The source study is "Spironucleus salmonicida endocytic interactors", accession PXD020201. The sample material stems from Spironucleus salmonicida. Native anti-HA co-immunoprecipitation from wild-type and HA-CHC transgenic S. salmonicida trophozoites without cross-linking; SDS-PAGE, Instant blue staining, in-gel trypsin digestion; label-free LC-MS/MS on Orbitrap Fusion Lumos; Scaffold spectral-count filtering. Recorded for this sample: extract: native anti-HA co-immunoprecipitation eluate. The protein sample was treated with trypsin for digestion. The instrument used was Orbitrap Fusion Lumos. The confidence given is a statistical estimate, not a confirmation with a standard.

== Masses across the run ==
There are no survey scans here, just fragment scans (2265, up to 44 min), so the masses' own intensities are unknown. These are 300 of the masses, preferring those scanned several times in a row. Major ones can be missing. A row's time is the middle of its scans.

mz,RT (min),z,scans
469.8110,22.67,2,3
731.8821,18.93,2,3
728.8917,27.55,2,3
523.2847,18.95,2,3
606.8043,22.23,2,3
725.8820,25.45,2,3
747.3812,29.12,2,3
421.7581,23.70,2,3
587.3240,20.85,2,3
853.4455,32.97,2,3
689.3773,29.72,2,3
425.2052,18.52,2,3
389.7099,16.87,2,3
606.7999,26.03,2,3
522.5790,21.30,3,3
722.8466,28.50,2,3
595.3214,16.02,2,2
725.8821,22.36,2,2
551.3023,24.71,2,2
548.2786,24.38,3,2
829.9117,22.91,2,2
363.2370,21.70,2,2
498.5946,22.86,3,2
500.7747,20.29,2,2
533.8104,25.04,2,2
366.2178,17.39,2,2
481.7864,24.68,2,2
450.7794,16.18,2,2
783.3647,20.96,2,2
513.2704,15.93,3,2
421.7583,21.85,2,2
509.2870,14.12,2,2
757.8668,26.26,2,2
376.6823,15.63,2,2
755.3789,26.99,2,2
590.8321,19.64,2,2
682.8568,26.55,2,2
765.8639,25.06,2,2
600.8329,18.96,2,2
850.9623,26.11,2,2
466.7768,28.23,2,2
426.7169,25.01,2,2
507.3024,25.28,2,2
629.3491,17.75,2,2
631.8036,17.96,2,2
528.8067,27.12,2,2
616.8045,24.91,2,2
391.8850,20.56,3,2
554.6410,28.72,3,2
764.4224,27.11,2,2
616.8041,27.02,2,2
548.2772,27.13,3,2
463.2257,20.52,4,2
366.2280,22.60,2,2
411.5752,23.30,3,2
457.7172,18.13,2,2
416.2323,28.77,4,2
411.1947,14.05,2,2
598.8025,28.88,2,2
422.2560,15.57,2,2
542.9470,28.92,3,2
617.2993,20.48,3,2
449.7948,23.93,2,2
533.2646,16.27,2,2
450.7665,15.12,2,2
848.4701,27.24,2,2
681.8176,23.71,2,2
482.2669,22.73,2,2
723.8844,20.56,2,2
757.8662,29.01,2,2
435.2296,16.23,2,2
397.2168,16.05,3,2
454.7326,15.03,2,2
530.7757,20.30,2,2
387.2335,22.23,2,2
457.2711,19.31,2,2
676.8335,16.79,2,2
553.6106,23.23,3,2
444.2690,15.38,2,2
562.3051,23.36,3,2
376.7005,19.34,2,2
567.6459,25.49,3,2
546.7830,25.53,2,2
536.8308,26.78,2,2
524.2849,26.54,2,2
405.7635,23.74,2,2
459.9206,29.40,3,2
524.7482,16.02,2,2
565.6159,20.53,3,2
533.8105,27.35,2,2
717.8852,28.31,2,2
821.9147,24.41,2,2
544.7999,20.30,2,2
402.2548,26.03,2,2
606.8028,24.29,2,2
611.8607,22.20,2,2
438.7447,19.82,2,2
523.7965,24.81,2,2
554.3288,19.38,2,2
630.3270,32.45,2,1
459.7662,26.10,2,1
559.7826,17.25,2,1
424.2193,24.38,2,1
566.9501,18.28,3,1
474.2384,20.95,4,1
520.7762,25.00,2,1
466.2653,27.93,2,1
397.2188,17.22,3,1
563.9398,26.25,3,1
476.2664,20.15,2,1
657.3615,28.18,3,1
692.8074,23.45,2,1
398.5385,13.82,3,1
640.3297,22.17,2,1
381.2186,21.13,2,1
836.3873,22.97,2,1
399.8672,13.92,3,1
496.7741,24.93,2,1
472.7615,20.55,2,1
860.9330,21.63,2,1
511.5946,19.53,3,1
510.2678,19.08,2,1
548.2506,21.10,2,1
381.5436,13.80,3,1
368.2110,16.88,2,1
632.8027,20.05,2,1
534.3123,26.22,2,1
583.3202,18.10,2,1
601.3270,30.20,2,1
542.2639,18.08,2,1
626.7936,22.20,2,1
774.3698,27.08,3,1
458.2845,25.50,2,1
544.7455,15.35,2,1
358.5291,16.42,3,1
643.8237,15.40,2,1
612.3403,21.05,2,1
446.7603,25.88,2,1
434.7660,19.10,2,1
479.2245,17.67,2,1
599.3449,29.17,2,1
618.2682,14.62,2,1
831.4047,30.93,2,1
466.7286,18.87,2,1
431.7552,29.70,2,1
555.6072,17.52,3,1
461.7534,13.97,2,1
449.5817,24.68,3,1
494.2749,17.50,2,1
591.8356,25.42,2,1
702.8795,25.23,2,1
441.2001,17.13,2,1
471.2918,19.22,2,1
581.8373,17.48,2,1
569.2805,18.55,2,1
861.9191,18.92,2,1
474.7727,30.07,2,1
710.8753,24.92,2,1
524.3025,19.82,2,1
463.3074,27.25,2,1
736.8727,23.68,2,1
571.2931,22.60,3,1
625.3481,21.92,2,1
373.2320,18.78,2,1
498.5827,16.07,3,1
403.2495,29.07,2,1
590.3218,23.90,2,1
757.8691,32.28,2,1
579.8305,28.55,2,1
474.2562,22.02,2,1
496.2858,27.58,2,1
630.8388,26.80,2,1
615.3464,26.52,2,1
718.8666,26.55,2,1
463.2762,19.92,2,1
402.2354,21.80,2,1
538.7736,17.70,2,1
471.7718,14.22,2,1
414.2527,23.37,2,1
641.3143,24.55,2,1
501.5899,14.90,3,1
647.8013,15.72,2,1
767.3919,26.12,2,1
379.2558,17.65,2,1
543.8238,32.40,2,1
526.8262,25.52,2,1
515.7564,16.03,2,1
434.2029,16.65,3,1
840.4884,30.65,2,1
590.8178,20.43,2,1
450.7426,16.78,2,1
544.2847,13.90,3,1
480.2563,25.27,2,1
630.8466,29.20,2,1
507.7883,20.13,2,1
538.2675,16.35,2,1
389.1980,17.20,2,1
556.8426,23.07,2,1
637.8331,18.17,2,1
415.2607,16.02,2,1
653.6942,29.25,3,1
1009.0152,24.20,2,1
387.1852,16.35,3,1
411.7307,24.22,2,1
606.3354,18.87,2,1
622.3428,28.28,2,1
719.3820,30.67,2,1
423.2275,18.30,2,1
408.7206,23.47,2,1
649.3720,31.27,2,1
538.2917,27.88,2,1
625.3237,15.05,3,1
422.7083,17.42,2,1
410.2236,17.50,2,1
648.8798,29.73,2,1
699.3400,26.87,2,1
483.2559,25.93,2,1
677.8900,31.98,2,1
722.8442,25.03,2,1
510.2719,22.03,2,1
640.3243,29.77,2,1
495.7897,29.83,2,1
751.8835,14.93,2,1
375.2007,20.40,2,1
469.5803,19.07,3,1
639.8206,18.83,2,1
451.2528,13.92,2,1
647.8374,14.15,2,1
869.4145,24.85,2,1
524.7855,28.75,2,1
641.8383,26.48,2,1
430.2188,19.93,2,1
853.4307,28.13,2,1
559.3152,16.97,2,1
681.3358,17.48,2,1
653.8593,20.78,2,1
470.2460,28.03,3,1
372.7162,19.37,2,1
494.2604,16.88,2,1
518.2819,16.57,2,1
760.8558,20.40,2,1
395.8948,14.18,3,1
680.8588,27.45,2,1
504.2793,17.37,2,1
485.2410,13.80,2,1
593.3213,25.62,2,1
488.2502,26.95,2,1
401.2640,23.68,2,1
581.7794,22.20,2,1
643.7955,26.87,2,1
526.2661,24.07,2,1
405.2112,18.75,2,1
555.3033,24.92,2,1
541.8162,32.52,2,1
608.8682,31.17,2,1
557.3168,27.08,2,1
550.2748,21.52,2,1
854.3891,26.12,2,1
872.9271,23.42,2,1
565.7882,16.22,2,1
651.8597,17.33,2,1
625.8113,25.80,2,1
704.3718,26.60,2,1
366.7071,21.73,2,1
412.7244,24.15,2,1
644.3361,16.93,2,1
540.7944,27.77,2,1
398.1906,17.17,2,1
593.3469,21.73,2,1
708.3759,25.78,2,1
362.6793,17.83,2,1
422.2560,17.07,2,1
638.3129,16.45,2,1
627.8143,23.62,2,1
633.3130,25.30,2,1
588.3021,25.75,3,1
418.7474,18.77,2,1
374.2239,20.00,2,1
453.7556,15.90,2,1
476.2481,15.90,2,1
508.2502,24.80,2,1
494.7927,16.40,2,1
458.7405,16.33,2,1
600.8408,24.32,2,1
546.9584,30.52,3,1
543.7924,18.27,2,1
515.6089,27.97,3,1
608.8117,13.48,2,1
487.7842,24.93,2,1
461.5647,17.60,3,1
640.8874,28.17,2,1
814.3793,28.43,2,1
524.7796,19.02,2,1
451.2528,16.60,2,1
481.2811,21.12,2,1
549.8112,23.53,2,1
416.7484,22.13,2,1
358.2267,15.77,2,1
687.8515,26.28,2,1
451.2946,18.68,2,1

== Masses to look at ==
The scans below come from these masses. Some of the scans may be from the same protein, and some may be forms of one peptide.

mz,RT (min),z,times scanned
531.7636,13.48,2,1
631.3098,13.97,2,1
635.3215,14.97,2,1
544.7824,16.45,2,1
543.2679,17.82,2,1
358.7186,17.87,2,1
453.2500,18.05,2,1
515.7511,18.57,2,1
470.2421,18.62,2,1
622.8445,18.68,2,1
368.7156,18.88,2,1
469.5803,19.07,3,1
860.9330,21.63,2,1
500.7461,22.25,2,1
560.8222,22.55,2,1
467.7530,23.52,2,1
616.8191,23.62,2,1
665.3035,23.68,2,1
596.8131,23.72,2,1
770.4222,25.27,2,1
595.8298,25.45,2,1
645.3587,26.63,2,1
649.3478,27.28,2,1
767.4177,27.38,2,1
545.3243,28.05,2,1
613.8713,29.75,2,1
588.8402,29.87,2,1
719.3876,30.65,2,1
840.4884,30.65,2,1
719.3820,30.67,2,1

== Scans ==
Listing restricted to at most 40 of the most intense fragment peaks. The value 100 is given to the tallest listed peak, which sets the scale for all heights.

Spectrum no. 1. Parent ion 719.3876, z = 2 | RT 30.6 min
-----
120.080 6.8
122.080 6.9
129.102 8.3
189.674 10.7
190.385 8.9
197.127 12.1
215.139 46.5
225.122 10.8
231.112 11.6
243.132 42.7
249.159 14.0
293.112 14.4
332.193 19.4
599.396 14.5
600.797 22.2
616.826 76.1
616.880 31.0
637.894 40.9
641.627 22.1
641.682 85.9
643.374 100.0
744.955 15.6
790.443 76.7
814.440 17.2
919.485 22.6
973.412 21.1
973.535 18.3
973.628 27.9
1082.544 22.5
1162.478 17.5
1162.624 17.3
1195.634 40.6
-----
Top candidate: EILYEFPTIGQK
Match confidence: 0.99
Protein: Uncharacterized protein (SS50377_13405, V6LSC4)
Ion assignments:
120.080,F immonium
129.102,y1-H2O
215.139,a2
225.122,b2-H2O
243.132,b2
293.112,int(YE)
332.193,y3
643.374,y6
790.443,y7
919.485,y8
1082.544,y9
1195.634,y10

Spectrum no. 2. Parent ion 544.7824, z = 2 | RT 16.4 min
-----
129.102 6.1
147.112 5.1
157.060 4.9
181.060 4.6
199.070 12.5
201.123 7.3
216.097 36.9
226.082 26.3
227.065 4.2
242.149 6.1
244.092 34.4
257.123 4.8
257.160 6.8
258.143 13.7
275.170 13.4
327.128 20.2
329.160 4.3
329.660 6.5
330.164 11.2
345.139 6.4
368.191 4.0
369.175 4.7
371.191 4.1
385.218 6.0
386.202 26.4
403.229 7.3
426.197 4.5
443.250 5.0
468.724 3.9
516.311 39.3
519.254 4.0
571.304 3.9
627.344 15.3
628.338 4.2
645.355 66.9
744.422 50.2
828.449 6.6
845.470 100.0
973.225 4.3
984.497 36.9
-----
Top candidate: NETVELQQK
Match confidence: 0.99
Protein: Uncharacterized protein (SS50377_25695, A0A9P8LNV6)
Ion assignments:
129.102,y1-H2O
147.112,y1
201.123,int(TV)
216.097,a2
226.082,b2-H2O
227.065,b2-NH3
242.149,int(LQ)
244.092,b2
257.123,int(QQ)
257.160,y2-H2O
258.143,y2-NH3
275.170,y2
327.128,b3-H2O
330.164,int(ETV)
345.139,b3
371.191,int(ELQ)
385.218,y3-H2O
386.202,y3-NH3
403.229,y3
426.197,b4-H2O
443.250,int(TVEL)
516.311,y4
627.344,y5-H2O
645.355,y5
744.422,y6
828.449,y7-NH3
845.470,y7

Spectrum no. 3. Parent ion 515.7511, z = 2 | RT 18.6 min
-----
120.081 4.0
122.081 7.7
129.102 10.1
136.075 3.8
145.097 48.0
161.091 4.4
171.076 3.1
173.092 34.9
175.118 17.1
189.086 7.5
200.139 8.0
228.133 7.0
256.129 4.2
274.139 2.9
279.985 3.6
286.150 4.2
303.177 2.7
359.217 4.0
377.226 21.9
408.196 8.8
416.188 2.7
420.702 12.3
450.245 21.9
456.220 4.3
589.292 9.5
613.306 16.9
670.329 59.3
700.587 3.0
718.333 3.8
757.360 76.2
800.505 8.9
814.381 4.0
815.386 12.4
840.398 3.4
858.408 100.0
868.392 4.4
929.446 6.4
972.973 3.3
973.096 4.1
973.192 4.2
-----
Top candidate: TATSGYFQR
Match confidence: 0.99
Protein: DNA-directed RNA polymerase subunit (SS50377_13671, V6LNV7)
Ion assignments:
120.081,F immonium
136.075,Y immonium
145.097,a2
161.091,int(TS-CO)
171.076,int(TS-H2O)
173.092,b2
175.118,y1
189.086,int(TS)
256.129,b3-H2O
274.139,b3
286.150,y2-NH3
303.177,y2
420.702,y7-H2O²⁺
450.245,y3
456.220,y8-H2O²⁺
613.306,y4
670.329,y5
757.360,y6
840.398,y7-H2O
858.408,y7
929.446,y8

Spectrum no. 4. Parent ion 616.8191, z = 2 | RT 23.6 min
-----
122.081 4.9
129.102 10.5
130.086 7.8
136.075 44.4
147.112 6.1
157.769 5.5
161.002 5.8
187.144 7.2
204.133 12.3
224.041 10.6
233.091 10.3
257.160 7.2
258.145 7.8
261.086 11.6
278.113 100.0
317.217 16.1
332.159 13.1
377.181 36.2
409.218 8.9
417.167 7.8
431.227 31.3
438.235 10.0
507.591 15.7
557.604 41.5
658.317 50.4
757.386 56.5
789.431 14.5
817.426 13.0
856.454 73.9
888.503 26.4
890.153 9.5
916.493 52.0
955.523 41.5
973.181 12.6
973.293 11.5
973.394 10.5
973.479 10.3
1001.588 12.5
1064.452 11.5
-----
Top candidate: YNVVVGYYQK
Match confidence: 0.99
Protein: Uncharacterized protein (SS50377_13405, V6LSC4)
Ion assignments:
129.102,y1-H2O
130.086,y1-NH3
136.075,Y immonium
147.112,y1
257.160,y2-H2O
258.145,y2-NH3
261.086,b2-NH3
278.113,b2
377.181,b3
438.235,y3
658.317,y5
757.386,y6
856.454,y7
955.523,y8

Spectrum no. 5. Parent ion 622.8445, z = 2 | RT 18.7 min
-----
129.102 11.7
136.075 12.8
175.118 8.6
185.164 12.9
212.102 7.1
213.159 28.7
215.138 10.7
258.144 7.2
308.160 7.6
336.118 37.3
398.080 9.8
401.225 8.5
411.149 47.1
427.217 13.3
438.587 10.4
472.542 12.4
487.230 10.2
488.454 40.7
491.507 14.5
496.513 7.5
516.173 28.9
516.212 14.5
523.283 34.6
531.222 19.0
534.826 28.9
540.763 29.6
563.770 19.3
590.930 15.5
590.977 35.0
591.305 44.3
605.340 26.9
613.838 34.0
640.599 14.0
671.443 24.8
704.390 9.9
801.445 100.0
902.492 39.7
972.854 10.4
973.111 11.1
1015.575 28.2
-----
Top candidate: QTITPISTQQK
Match confidence: 0.99
Protein: Uncharacterized protein (SS50377_15479, V6LIU5)
Ion assignments:
129.102,y1-H2O
212.102,b2-H2O
258.144,y2-NH3
401.225,y7²⁺
427.217,b4-NH3
523.283,b5-H2O
591.305,y5
613.838,parent-H2O²⁺
704.390,y6
801.445,y7
902.492,y8
1015.575,y9

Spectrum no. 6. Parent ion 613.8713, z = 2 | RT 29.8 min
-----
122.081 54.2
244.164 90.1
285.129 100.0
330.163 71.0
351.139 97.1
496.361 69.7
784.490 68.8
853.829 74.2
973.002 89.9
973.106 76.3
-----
Top candidate: LTDLNLVTIPK
Match confidence: 0.90
Protein: ornithine decarboxylase (SS50377_14207, V6LPI9)
Ion assignments:
244.164,y2
330.163,b3
784.490,y7

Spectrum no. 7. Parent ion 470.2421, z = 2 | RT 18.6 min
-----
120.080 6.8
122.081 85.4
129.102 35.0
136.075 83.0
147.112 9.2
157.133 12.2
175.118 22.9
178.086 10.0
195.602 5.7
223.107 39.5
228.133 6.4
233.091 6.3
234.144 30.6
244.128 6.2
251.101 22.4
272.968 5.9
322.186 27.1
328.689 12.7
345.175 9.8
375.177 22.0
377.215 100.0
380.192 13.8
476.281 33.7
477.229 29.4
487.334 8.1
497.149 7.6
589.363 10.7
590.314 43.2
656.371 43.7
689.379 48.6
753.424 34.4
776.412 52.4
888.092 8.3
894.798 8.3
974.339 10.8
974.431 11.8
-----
Top candidate: YSVLNESK
Match confidence: 0.99
Protein: Uncharacterized protein (SS50377_25695, A0A9P8LNV6)
Ion assignments:
129.102,y1-H2O
136.075,Y immonium
147.112,y1
223.107,a2
228.133,int(LN)
233.091,b2-H2O
234.144,y2
251.101,b2
345.175,y3-H2O
477.229,y4
590.314,y5
689.379,y6
776.412,y7

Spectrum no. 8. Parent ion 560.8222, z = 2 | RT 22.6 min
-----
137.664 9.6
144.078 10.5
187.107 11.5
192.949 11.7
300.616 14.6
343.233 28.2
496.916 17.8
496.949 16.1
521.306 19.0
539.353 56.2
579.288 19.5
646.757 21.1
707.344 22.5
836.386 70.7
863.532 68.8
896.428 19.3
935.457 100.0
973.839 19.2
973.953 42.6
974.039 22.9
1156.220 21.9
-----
Top candidate: QEPQVPVPVK
Match confidence: 0.90
Protein: Uncharacterized protein (SS50377_12511, V6LS89)
Ion assignments:
343.233,y3
521.306,int(PQVPV)
539.353,y5
863.532,y8

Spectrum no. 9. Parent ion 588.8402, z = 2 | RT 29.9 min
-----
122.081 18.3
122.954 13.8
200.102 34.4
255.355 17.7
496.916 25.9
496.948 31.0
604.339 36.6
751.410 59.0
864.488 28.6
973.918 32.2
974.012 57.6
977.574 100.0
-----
Top candidate: AQLLFGSALTR
Match confidence: 0.90
Protein: Uncharacterized protein (SS50377_17735, V6LE19)
Ion assignments:
200.102,b2
604.339,y6
751.410,y7
864.488,y8
977.574,y9

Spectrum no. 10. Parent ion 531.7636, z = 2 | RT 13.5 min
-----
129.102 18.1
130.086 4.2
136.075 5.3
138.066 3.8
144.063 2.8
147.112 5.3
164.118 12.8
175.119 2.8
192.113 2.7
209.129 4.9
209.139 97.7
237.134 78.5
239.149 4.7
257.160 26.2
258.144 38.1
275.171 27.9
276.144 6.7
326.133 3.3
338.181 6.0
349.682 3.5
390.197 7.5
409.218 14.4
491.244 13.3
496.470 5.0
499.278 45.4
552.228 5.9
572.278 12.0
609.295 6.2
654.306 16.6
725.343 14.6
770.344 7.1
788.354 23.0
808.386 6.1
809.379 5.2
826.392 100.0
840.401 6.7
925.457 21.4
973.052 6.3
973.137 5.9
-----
Top candidate: HVTAYTDQK
Match confidence: 0.99
Protein: Glycogen debranching enzyme (SS50377_13803, V6LPQ1)
Ion assignments:
129.102,y1-H2O
130.086,y1-NH3
136.075,Y immonium
147.112,y1
209.139,a2
237.134,b2
257.160,y2-H2O
258.144,y2-NH3
275.171,y2
338.181,b3
390.197,y3
409.218,b4
491.244,y4
572.278,b5
654.306,y5
725.343,y6
770.344,b7-H2O
788.354,b7
808.386,y7-H2O
826.392,y7
925.457,y8

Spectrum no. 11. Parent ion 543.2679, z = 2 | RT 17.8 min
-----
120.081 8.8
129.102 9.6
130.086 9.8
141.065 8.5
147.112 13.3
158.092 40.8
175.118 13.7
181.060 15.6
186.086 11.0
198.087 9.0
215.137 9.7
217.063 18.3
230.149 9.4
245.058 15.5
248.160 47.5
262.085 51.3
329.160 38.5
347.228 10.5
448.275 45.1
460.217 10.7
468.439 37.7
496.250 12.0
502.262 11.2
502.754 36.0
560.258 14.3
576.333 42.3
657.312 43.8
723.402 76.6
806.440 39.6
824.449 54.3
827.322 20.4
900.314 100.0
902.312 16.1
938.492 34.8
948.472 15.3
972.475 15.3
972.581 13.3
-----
Top candidate: M[Oxidation]NTFQTVTK
Match confidence: 0.99
Protein: Uncharacterized protein (SS50377_26404, V6LT28)
Ion assignments:
120.081,F immonium
129.102,y1-H2O
130.086,y1-NH3
147.112,y1
198.087,b2-CH4SO
230.149,y2-H2O
245.058,b2-NH3
248.160,y2
262.085,b2
347.228,y3
448.275,y4
576.333,y5
723.402,y6
806.440,y7-H2O
824.449,y7
938.492,y8

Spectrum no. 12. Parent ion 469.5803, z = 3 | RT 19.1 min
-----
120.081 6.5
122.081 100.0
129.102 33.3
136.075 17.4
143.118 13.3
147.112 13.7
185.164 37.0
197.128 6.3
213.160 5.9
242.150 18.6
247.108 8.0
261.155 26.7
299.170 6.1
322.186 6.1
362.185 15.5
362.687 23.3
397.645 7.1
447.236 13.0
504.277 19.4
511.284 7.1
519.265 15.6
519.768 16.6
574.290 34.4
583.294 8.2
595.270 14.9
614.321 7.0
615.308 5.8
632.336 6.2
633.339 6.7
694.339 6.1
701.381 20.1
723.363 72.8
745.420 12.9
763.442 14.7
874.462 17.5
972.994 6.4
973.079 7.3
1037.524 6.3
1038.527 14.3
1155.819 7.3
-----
Top candidate: AGLQYELQKDNK
Match confidence: 0.99
Protein: DNA-directed RNA polymerase subunit (SS50377_13671, V6LNV7)
Ion assignments:
129.102,y1-H2O
136.075,Y immonium
147.112,y1
242.150,b3
261.155,y2
299.170,int(GLQ)
504.277,y4
519.265,y8²⁺
519.768,y8²⁺ isotope
574.290,y9-H2O²⁺
583.294,y9²⁺
614.321,y5-H2O
615.308,y5-NH3
632.336,y5
745.420,y6
874.462,y7
1037.524,y8

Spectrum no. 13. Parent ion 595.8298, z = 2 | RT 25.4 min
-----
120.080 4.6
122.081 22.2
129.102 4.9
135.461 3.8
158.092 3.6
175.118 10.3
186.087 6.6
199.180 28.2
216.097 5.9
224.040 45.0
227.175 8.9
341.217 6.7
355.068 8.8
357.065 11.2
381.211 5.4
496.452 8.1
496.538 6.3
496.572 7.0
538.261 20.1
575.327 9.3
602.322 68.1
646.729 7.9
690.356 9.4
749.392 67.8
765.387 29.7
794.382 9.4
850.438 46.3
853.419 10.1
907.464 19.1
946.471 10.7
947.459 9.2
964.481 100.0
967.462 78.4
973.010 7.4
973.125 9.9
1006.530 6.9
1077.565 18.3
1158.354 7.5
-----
Top candidate: ILNTFGVEAAR
Match confidence: 0.99
Protein: DNA-directed RNA polymerase subunit (SS50377_13671, V6LNV7)
Ion assignments:
120.080,F immonium
158.092,y1-NH3
175.118,y1
199.180,a2
216.097,int(NT)
227.175,b2
341.217,b3
602.322,y6
749.392,y7
850.438,y8
946.471,y9-H2O
947.459,y9-NH3
964.481,y9
1077.565,y10

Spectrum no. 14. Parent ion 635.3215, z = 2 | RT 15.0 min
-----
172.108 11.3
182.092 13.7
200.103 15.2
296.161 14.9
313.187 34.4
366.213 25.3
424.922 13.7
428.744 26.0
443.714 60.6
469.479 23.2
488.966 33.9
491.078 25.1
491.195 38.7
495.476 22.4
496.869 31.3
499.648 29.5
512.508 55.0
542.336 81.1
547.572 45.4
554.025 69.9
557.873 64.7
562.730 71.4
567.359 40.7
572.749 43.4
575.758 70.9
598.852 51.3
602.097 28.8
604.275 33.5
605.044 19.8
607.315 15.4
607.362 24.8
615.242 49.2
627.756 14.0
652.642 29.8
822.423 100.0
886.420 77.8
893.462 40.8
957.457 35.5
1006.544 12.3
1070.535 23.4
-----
Top candidate: QAIAPNQQM[Oxidation]PR
Match confidence: 0.90
Protein: Uncharacterized protein (SS50377_12511, V6LS89)
Ion assignments:
172.108,a2
182.092,b2-H2O
200.103,b2
296.161,b3-NH3
313.187,b3
366.213,b4-H2O
443.714,y7²⁺
822.423,y7-CH4SO
886.420,y7
893.462,y8-CH4SO
957.457,y8
1006.544,y9-CH4SO
1070.535,y9

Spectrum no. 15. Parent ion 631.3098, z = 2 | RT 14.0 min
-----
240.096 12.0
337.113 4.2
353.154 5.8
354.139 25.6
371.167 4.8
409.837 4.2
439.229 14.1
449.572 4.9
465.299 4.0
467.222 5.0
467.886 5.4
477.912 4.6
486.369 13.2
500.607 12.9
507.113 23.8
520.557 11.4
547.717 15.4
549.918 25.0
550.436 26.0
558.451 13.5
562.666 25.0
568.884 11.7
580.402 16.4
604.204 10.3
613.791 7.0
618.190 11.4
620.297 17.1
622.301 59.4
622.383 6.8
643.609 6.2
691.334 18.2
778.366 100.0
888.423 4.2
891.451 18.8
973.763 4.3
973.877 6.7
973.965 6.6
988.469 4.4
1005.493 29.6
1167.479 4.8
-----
Top candidate: QQNISASTEQR
Match confidence: 0.99
Protein: Uncharacterized protein (SS50377_25695, A0A9P8LNV6)
Ion assignments:
240.096,b2-NH3
353.154,b3-H2O
354.139,b3-NH3
371.167,b3
467.222,b4-NH3
620.297,y5
622.301,parent-H2O²⁺
691.334,y6
778.366,y7
891.451,y8
988.469,y9-NH3
1005.493,y9

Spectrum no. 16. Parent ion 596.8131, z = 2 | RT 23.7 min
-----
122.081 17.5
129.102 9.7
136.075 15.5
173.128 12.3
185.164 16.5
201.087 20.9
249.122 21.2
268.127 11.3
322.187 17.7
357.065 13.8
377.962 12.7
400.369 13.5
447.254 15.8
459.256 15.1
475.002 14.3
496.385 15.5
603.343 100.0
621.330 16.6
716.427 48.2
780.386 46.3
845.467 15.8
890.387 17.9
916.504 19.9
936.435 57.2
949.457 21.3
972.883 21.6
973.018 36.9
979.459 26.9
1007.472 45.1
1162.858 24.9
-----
Top candidate: EFAELGVAQTK
Match confidence: 0.99
Protein: Glycogen debranching enzyme (SS50377_13803, V6LPQ1)
Ion assignments:
129.102,y1-H2O
249.122,a2
447.254,y4
603.343,y6
716.427,y7
845.467,y8
916.504,y9

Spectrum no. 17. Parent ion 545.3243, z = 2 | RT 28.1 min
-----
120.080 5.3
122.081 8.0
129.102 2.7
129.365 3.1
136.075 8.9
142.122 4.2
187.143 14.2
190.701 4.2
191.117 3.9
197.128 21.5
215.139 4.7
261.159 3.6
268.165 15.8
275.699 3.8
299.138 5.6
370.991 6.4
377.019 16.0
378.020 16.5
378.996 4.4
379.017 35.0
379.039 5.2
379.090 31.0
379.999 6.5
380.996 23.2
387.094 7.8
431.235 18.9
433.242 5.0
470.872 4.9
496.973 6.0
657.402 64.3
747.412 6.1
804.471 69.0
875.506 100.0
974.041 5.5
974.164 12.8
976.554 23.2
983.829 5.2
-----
Top candidate: LTAFILQQR
Match confidence: 0.99
Protein: DNA-directed RNA polymerase subunit (SS50377_13671, V6LNV7)
Ion assignments:
120.080,F immonium
187.143,a2
197.128,b2-H2O
215.139,b2
261.159,int(FI)
268.165,b3-H2O
431.235,y3
433.242,b4
657.402,y5
804.471,y6
875.506,y7
976.554,y8

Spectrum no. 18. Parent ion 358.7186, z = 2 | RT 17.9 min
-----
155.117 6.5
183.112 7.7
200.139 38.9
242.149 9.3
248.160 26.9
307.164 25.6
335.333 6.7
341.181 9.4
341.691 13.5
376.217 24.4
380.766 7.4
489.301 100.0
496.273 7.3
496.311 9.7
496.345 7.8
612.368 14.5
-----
Top candidate: none found

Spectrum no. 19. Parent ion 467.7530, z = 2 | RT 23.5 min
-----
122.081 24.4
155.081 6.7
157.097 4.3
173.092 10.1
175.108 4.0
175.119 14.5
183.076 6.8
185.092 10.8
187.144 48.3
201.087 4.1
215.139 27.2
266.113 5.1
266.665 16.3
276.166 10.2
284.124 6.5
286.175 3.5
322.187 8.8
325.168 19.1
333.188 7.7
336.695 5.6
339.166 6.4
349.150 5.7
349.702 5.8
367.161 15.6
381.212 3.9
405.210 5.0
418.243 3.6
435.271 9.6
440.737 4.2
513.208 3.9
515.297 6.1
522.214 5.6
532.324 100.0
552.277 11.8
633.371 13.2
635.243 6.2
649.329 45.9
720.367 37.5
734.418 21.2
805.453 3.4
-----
Top candidate: TLAPFETR
Match confidence: 0.98
Protein: Glycogen debranching enzyme (SS50377_13803, V6LPQ1)
Ion assignments:
175.119,y1
187.144,a2
215.139,b2
276.166,y2
286.175,b3
325.168,y5²⁺
405.210,y3
552.277,y4
649.329,y5
720.367,y6
Probable second peptide in the scan: EATTPLFR, charge 2, m/z 467.75; its peaks: b2 201.087, y2 322.187, y3 435.271, y4 532.324, y5 633.371, y6 734.418, y7 805.453

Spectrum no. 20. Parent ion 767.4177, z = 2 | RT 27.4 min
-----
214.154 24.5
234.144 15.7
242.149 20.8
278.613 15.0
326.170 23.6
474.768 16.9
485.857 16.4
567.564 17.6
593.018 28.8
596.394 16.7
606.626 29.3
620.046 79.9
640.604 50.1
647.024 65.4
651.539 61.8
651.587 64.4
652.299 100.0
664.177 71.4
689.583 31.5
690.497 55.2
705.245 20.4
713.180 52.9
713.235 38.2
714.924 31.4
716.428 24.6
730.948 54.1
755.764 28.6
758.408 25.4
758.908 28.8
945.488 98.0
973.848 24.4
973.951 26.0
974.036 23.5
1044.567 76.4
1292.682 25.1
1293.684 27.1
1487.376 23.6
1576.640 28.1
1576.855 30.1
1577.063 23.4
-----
Top candidate: QLTFVNDQQILSK
Match confidence: 0.90
Protein: Uncharacterized protein (SS50377_26404, V6LT28)
Ion assignments:
214.154,a2
234.144,y2
242.149,b2
326.170,b3-NH3
716.428,y6
758.408,parent-H2O²⁺
758.908,parent-NH3²⁺
945.488,y8
1044.567,y9
1292.682,y11
1293.684,y11 isotope

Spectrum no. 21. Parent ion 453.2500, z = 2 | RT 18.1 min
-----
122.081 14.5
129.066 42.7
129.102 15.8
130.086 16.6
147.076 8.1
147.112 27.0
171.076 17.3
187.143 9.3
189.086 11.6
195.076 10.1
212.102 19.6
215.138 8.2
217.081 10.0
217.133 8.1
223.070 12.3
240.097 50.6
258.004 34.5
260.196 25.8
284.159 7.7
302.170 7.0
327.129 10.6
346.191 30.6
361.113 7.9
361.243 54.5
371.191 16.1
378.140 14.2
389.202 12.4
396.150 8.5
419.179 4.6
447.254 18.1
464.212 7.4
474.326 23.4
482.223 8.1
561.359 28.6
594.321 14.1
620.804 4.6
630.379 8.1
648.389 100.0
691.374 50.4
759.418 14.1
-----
Top candidate: EQSSITLK
Match confidence: 0.99
Protein: DNA-directed RNA polymerase subunit (SS50377_13671, V6LNV7)
Ion assignments:
129.102,y1-H2O
130.086,y1-NH3
147.112,y1
187.143,int(IT-CO)
215.138,int(IT)
240.097,b2-H2O
260.196,y2
284.159,int(SIT-H2O)
302.170,int(SIT)
327.129,b3-H2O
361.243,y3
389.202,int(SSIT)
474.326,y4
561.359,y5
630.379,y6-H2O
648.389,y6
759.418,y7-NH3

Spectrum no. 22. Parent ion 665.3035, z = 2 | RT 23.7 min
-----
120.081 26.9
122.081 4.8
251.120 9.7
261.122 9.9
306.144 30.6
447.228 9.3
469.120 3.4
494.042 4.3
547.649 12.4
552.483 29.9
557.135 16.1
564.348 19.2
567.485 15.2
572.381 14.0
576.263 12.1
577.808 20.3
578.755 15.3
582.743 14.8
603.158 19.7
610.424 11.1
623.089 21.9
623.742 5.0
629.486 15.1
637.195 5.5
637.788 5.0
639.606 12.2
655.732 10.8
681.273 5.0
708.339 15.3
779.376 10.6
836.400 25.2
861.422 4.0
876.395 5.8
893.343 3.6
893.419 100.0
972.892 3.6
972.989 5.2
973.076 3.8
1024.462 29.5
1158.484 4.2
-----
Top candidate: SAFMGGANFSANR
Match confidence: 0.99
Protein: Uncharacterized protein (SS50377_13405, V6LSC4)
Ion assignments:
120.081,F immonium
306.144,b3
447.228,y4
708.339,y6
779.376,y7
836.400,y8
876.395,y9-NH3
893.419,y9
1024.462,y10

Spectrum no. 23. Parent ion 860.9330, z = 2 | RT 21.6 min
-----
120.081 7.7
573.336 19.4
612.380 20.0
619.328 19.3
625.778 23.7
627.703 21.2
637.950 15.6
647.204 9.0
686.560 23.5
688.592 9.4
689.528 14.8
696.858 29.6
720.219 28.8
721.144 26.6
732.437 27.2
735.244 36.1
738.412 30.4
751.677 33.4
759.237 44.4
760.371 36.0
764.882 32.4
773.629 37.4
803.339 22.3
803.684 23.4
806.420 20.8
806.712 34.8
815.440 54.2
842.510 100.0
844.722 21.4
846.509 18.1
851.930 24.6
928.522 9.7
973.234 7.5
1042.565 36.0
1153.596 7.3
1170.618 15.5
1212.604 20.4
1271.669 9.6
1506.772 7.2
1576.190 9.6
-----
Top candidate: QSSFTQNINQAQNLK
Match confidence: 0.90
Protein: Uncharacterized protein (SS50377_16761, V6LHE5)
Ion assignments:
120.081,F immonium
573.336,y5
815.440,y7
851.930,parent-H2O²⁺
928.522,y8
1042.565,y9
1153.596,y10-NH3
1170.618,y10
1271.669,y11

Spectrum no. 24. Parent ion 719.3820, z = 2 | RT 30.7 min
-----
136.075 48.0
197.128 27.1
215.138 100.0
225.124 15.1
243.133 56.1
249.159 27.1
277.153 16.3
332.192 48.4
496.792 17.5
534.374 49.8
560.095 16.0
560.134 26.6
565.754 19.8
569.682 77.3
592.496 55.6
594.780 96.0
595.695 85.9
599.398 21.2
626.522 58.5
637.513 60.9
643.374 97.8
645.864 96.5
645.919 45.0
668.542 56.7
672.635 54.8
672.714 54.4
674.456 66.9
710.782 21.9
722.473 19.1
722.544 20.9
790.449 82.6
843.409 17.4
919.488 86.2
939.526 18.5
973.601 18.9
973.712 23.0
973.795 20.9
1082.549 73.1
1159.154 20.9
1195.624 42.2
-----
Same precursor as scan 1 and at about the same time. Recurring here: scan 1's b2, y3, y6, y7, y8, y9 and y10.
Top candidate: EILYEFPTIGQK
Match confidence: 0.99
Protein: Uncharacterized protein (SS50377_13405, V6LSC4)
Ion assignments:
136.075,Y immonium
215.138,a2
225.124,b2-H2O
243.133,b2
249.159,int(LY-CO)
277.153,int(LY)
332.192,y3
643.374,y6
790.449,y7
919.488,y8
1082.549,y9
1195.624,y10

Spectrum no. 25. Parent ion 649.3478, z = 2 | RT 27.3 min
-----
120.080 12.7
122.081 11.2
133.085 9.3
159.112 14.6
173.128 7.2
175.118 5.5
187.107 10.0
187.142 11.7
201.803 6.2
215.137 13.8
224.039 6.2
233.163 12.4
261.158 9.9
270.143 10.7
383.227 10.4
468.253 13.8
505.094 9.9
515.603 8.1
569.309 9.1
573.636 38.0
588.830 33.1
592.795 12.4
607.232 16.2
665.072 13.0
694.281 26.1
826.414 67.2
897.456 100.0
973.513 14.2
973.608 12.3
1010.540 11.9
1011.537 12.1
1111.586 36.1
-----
Top candidate: SVTLAYNQFVR
Match confidence: 0.99
Protein: Glycogen debranching enzyme (SS50377_13803, V6LPQ1)
Ion assignments:
120.080,F immonium
159.112,a2
175.118,y1
187.107,b2
187.142,int(TL-CO)
215.137,int(TL)
270.143,b3-H2O
383.227,b4-H2O
826.414,y6
897.456,y7
1010.540,y8
1011.537,y8 isotope
1111.586,y9

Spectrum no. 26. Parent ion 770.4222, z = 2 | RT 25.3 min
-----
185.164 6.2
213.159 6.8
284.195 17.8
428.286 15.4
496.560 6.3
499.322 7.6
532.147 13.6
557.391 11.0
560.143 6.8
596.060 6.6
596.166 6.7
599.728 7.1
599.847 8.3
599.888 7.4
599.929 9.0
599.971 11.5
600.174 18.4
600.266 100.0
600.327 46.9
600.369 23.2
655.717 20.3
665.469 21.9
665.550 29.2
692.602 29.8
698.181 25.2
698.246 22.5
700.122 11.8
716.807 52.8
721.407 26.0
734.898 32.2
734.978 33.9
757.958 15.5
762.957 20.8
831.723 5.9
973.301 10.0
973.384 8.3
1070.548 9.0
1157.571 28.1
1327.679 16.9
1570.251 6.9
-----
Top candidate: IVAVSGDGLNDAPALK
Match confidence: 0.90
Protein: Sodium/potassium-transporting ATPase alpha chain (SS50377_16656, V6LS57)
Ion assignments:
185.164,a2
213.159,b2
284.195,b3
428.286,y4
499.322,y5
1070.548,y11
1157.571,y12
1327.679,y14

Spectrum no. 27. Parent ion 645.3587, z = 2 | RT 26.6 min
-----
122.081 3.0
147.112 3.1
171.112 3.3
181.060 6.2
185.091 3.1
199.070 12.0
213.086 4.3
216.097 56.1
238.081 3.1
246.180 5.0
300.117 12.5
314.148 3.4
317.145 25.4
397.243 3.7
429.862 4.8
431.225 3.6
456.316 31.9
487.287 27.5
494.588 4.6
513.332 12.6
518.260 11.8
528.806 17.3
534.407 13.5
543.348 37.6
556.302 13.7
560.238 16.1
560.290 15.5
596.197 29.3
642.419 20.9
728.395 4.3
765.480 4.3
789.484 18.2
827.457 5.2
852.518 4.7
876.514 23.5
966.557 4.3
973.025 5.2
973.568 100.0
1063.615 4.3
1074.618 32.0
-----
Top candidate: SQTPSFVSPIVK
Match confidence: 0.99
Protein: Uncharacterized protein (SS50377_12511, V6LS89)
Ion assignments:
147.112,y1
185.091,int(PS)
199.070,b2-NH3
216.097,b2
246.180,y2
300.117,b3-NH3
317.145,b3
397.243,int(VSPI)
431.225,int(PSFV)
456.316,y4
487.287,y9²⁺
518.260,int(PSFVS)
528.806,y10-H2O²⁺
543.348,y5
642.419,y6
789.484,y7
876.514,y8
973.568,y9
1074.618,y10

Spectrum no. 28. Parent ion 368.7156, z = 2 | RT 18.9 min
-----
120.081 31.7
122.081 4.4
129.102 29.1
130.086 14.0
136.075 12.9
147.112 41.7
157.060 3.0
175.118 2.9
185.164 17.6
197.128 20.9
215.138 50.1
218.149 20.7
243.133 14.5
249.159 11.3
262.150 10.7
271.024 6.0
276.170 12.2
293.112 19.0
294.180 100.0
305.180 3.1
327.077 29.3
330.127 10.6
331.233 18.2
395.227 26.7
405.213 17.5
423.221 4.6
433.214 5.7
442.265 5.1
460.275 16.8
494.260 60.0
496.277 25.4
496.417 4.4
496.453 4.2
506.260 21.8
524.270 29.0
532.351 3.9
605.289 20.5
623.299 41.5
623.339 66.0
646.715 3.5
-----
Top candidate: unidentified

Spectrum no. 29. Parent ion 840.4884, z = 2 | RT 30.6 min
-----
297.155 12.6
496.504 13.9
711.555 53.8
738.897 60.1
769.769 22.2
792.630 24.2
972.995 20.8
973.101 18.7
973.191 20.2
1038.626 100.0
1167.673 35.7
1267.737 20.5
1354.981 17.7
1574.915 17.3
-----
Top candidate: LNSVVEPLIQTPITR
Match confidence: 0.60
Protein: Uncharacterized protein (SS50377_12511, V6LS89), if the peptide is right
Ion assignments:
297.155,b3-H2O
1038.626,y9
1167.673,y10

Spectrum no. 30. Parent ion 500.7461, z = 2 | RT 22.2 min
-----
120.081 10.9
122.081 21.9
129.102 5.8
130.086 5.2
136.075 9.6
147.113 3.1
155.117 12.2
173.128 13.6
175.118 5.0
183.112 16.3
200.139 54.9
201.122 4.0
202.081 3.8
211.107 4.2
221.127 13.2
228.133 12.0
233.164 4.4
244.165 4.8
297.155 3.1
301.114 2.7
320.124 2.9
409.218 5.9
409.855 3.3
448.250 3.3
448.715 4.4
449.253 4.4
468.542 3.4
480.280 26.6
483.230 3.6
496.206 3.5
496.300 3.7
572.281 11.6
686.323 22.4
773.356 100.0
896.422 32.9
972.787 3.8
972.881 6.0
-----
Top candidate: NLSNYSFR
Match confidence: 0.99
Protein: Uncharacterized protein (SS50377_13405, V6LSC4)
Ion assignments:
120.081,F immonium
136.075,Y immonium
173.128,int(LS-CO)
175.118,y1
183.112,int(LS-H2O)
200.139,a2
201.122,int(LS)
202.081,int(SN)
211.107,b2-NH3
228.133,b2
297.155,b3-H2O
409.218,y3
572.281,y4
686.323,y5
773.356,y6

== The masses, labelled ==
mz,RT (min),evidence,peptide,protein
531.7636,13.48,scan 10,HVTAYTDQK,Glycogen debranching enzyme (V6LPQ1)
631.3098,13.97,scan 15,QQNISASTEQR,Uncharacterized protein (A0A9P8LNV6)
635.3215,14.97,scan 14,QAIAPNQQM[Oxidation]PR,Uncharacterized protein (V6LS89)
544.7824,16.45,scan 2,NETVELQQK,Uncharacterized protein (A0A9P8LNV6)
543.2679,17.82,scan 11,M[Oxidation]NTFQTVTK,Uncharacterized protein (V6LT28)
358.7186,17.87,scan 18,unknown,-
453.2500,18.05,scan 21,EQSSITLK,DNA-directed RNA polymerase subunit (V6LNV7)
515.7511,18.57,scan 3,TATSGYFQR,DNA-directed RNA polymerase subunit (V6LNV7)
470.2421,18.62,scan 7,YSVLNESK,Uncharacterized protein (A0A9P8LNV6)
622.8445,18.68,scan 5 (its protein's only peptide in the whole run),QTITPISTQQK,Uncharacterized protein (V6LIU5) (rests on one peptide)
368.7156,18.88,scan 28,unknown,-
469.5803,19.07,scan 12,AGLQYELQKDNK,DNA-directed RNA polymerase subunit (V6LNV7)
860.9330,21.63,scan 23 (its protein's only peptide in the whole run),QSSFTQNINQAQNLK,Uncharacterized protein (V6LHE5) (rests on one peptide)
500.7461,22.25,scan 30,NLSNYSFR,Uncharacterized protein (V6LSC4)
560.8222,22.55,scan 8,QEPQVPVPVK,Uncharacterized protein (V6LS89)
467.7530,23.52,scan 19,TLAPFETR,Glycogen debranching enzyme (V6LPQ1)
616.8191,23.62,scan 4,YNVVVGYYQK,Uncharacterized protein (V6LSC4)
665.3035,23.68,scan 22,SAFMGGANFSANR,Uncharacterized protein (V6LSC4)
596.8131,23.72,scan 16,EFAELGVAQTK,Glycogen debranching enzyme (V6LPQ1)
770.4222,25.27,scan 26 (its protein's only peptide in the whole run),IVAVSGDGLNDAPALK,Sodium/potassium-transporting ATPase alpha chain (V6LS57) (rests on one peptide)
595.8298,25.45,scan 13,ILNTFGVEAAR,DNA-directed RNA polymerase subunit (V6LNV7)
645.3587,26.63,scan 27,SQTPSFVSPIVK,Uncharacterized protein (V6LS89)
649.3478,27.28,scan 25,SVTLAYNQFVR,Glycogen debranching enzyme (V6LPQ1)
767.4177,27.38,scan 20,QLTFVNDQQILSK,Uncharacterized protein (V6LT28)
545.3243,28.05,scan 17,LTAFILQQR,DNA-directed RNA polymerase subunit (V6LNV7)
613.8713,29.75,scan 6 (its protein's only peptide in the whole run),LTDLNLVTIPK,ornithine decarboxylase (V6LPI9) (rests on one peptide)
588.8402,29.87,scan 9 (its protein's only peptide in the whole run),AQLLFGSALTR,Uncharacterized protein (V6LE19) (rests on one peptide)
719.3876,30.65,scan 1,EILYEFPTIGQK,Uncharacterized protein (V6LSC4)
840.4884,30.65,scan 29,LNSVVEPLIQTPITR (uncertain),"Uncharacterized protein (V6LS89), if the peptide is right"
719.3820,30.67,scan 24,EILYEFPTIGQK,Uncharacterized protein (V6LSC4)

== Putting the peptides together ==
- Scans 1, 4, 22, 24 and 30: 4 peptides of Uncharacterized protein (SS50377_13405, V6LSC4). These scans cover residues 210-221, 377-384, 877-889 and 1481-1490 of its 1647 residues.
- Scans 2, 7 and 15: 3 peptides of Uncharacterized protein (SS50377_25695, A0A9P8LNV6). These scans cover residues 546-554, 602-609 and 640-650 of its 2273 residues.
- Scans 3, 12, 13, 17 and 21: 5 peptides of DNA-directed RNA polymerase subunit (SS50377_13671, V6LNV7). These scans cover residues 586-593, 774-782, 832-843, 970-978 and 1507-1517 of its 1622 residues.
- Scans 8, 14 and 27: 3 peptides of Uncharacterized protein (SS50377_12511, V6LS89). These scans cover residues 1242-1253, 1891-1900 and 1917-1927 of its 2140 residues. Scan 29 may belong here too.
- Scans 10, 16, 19 and 25: 4 peptides of Glycogen debranching enzyme (SS50377_13803, V6LPQ1). These scans cover residues 323-333, 795-805, 1166-1174 and 1318-1325 of its 1428 residues.
- Scans 11 and 20: 2 peptides of Uncharacterized protein (SS50377_26404, V6LT28). These scans cover residues 21-29 and 1358-1370 of its 1895 residues.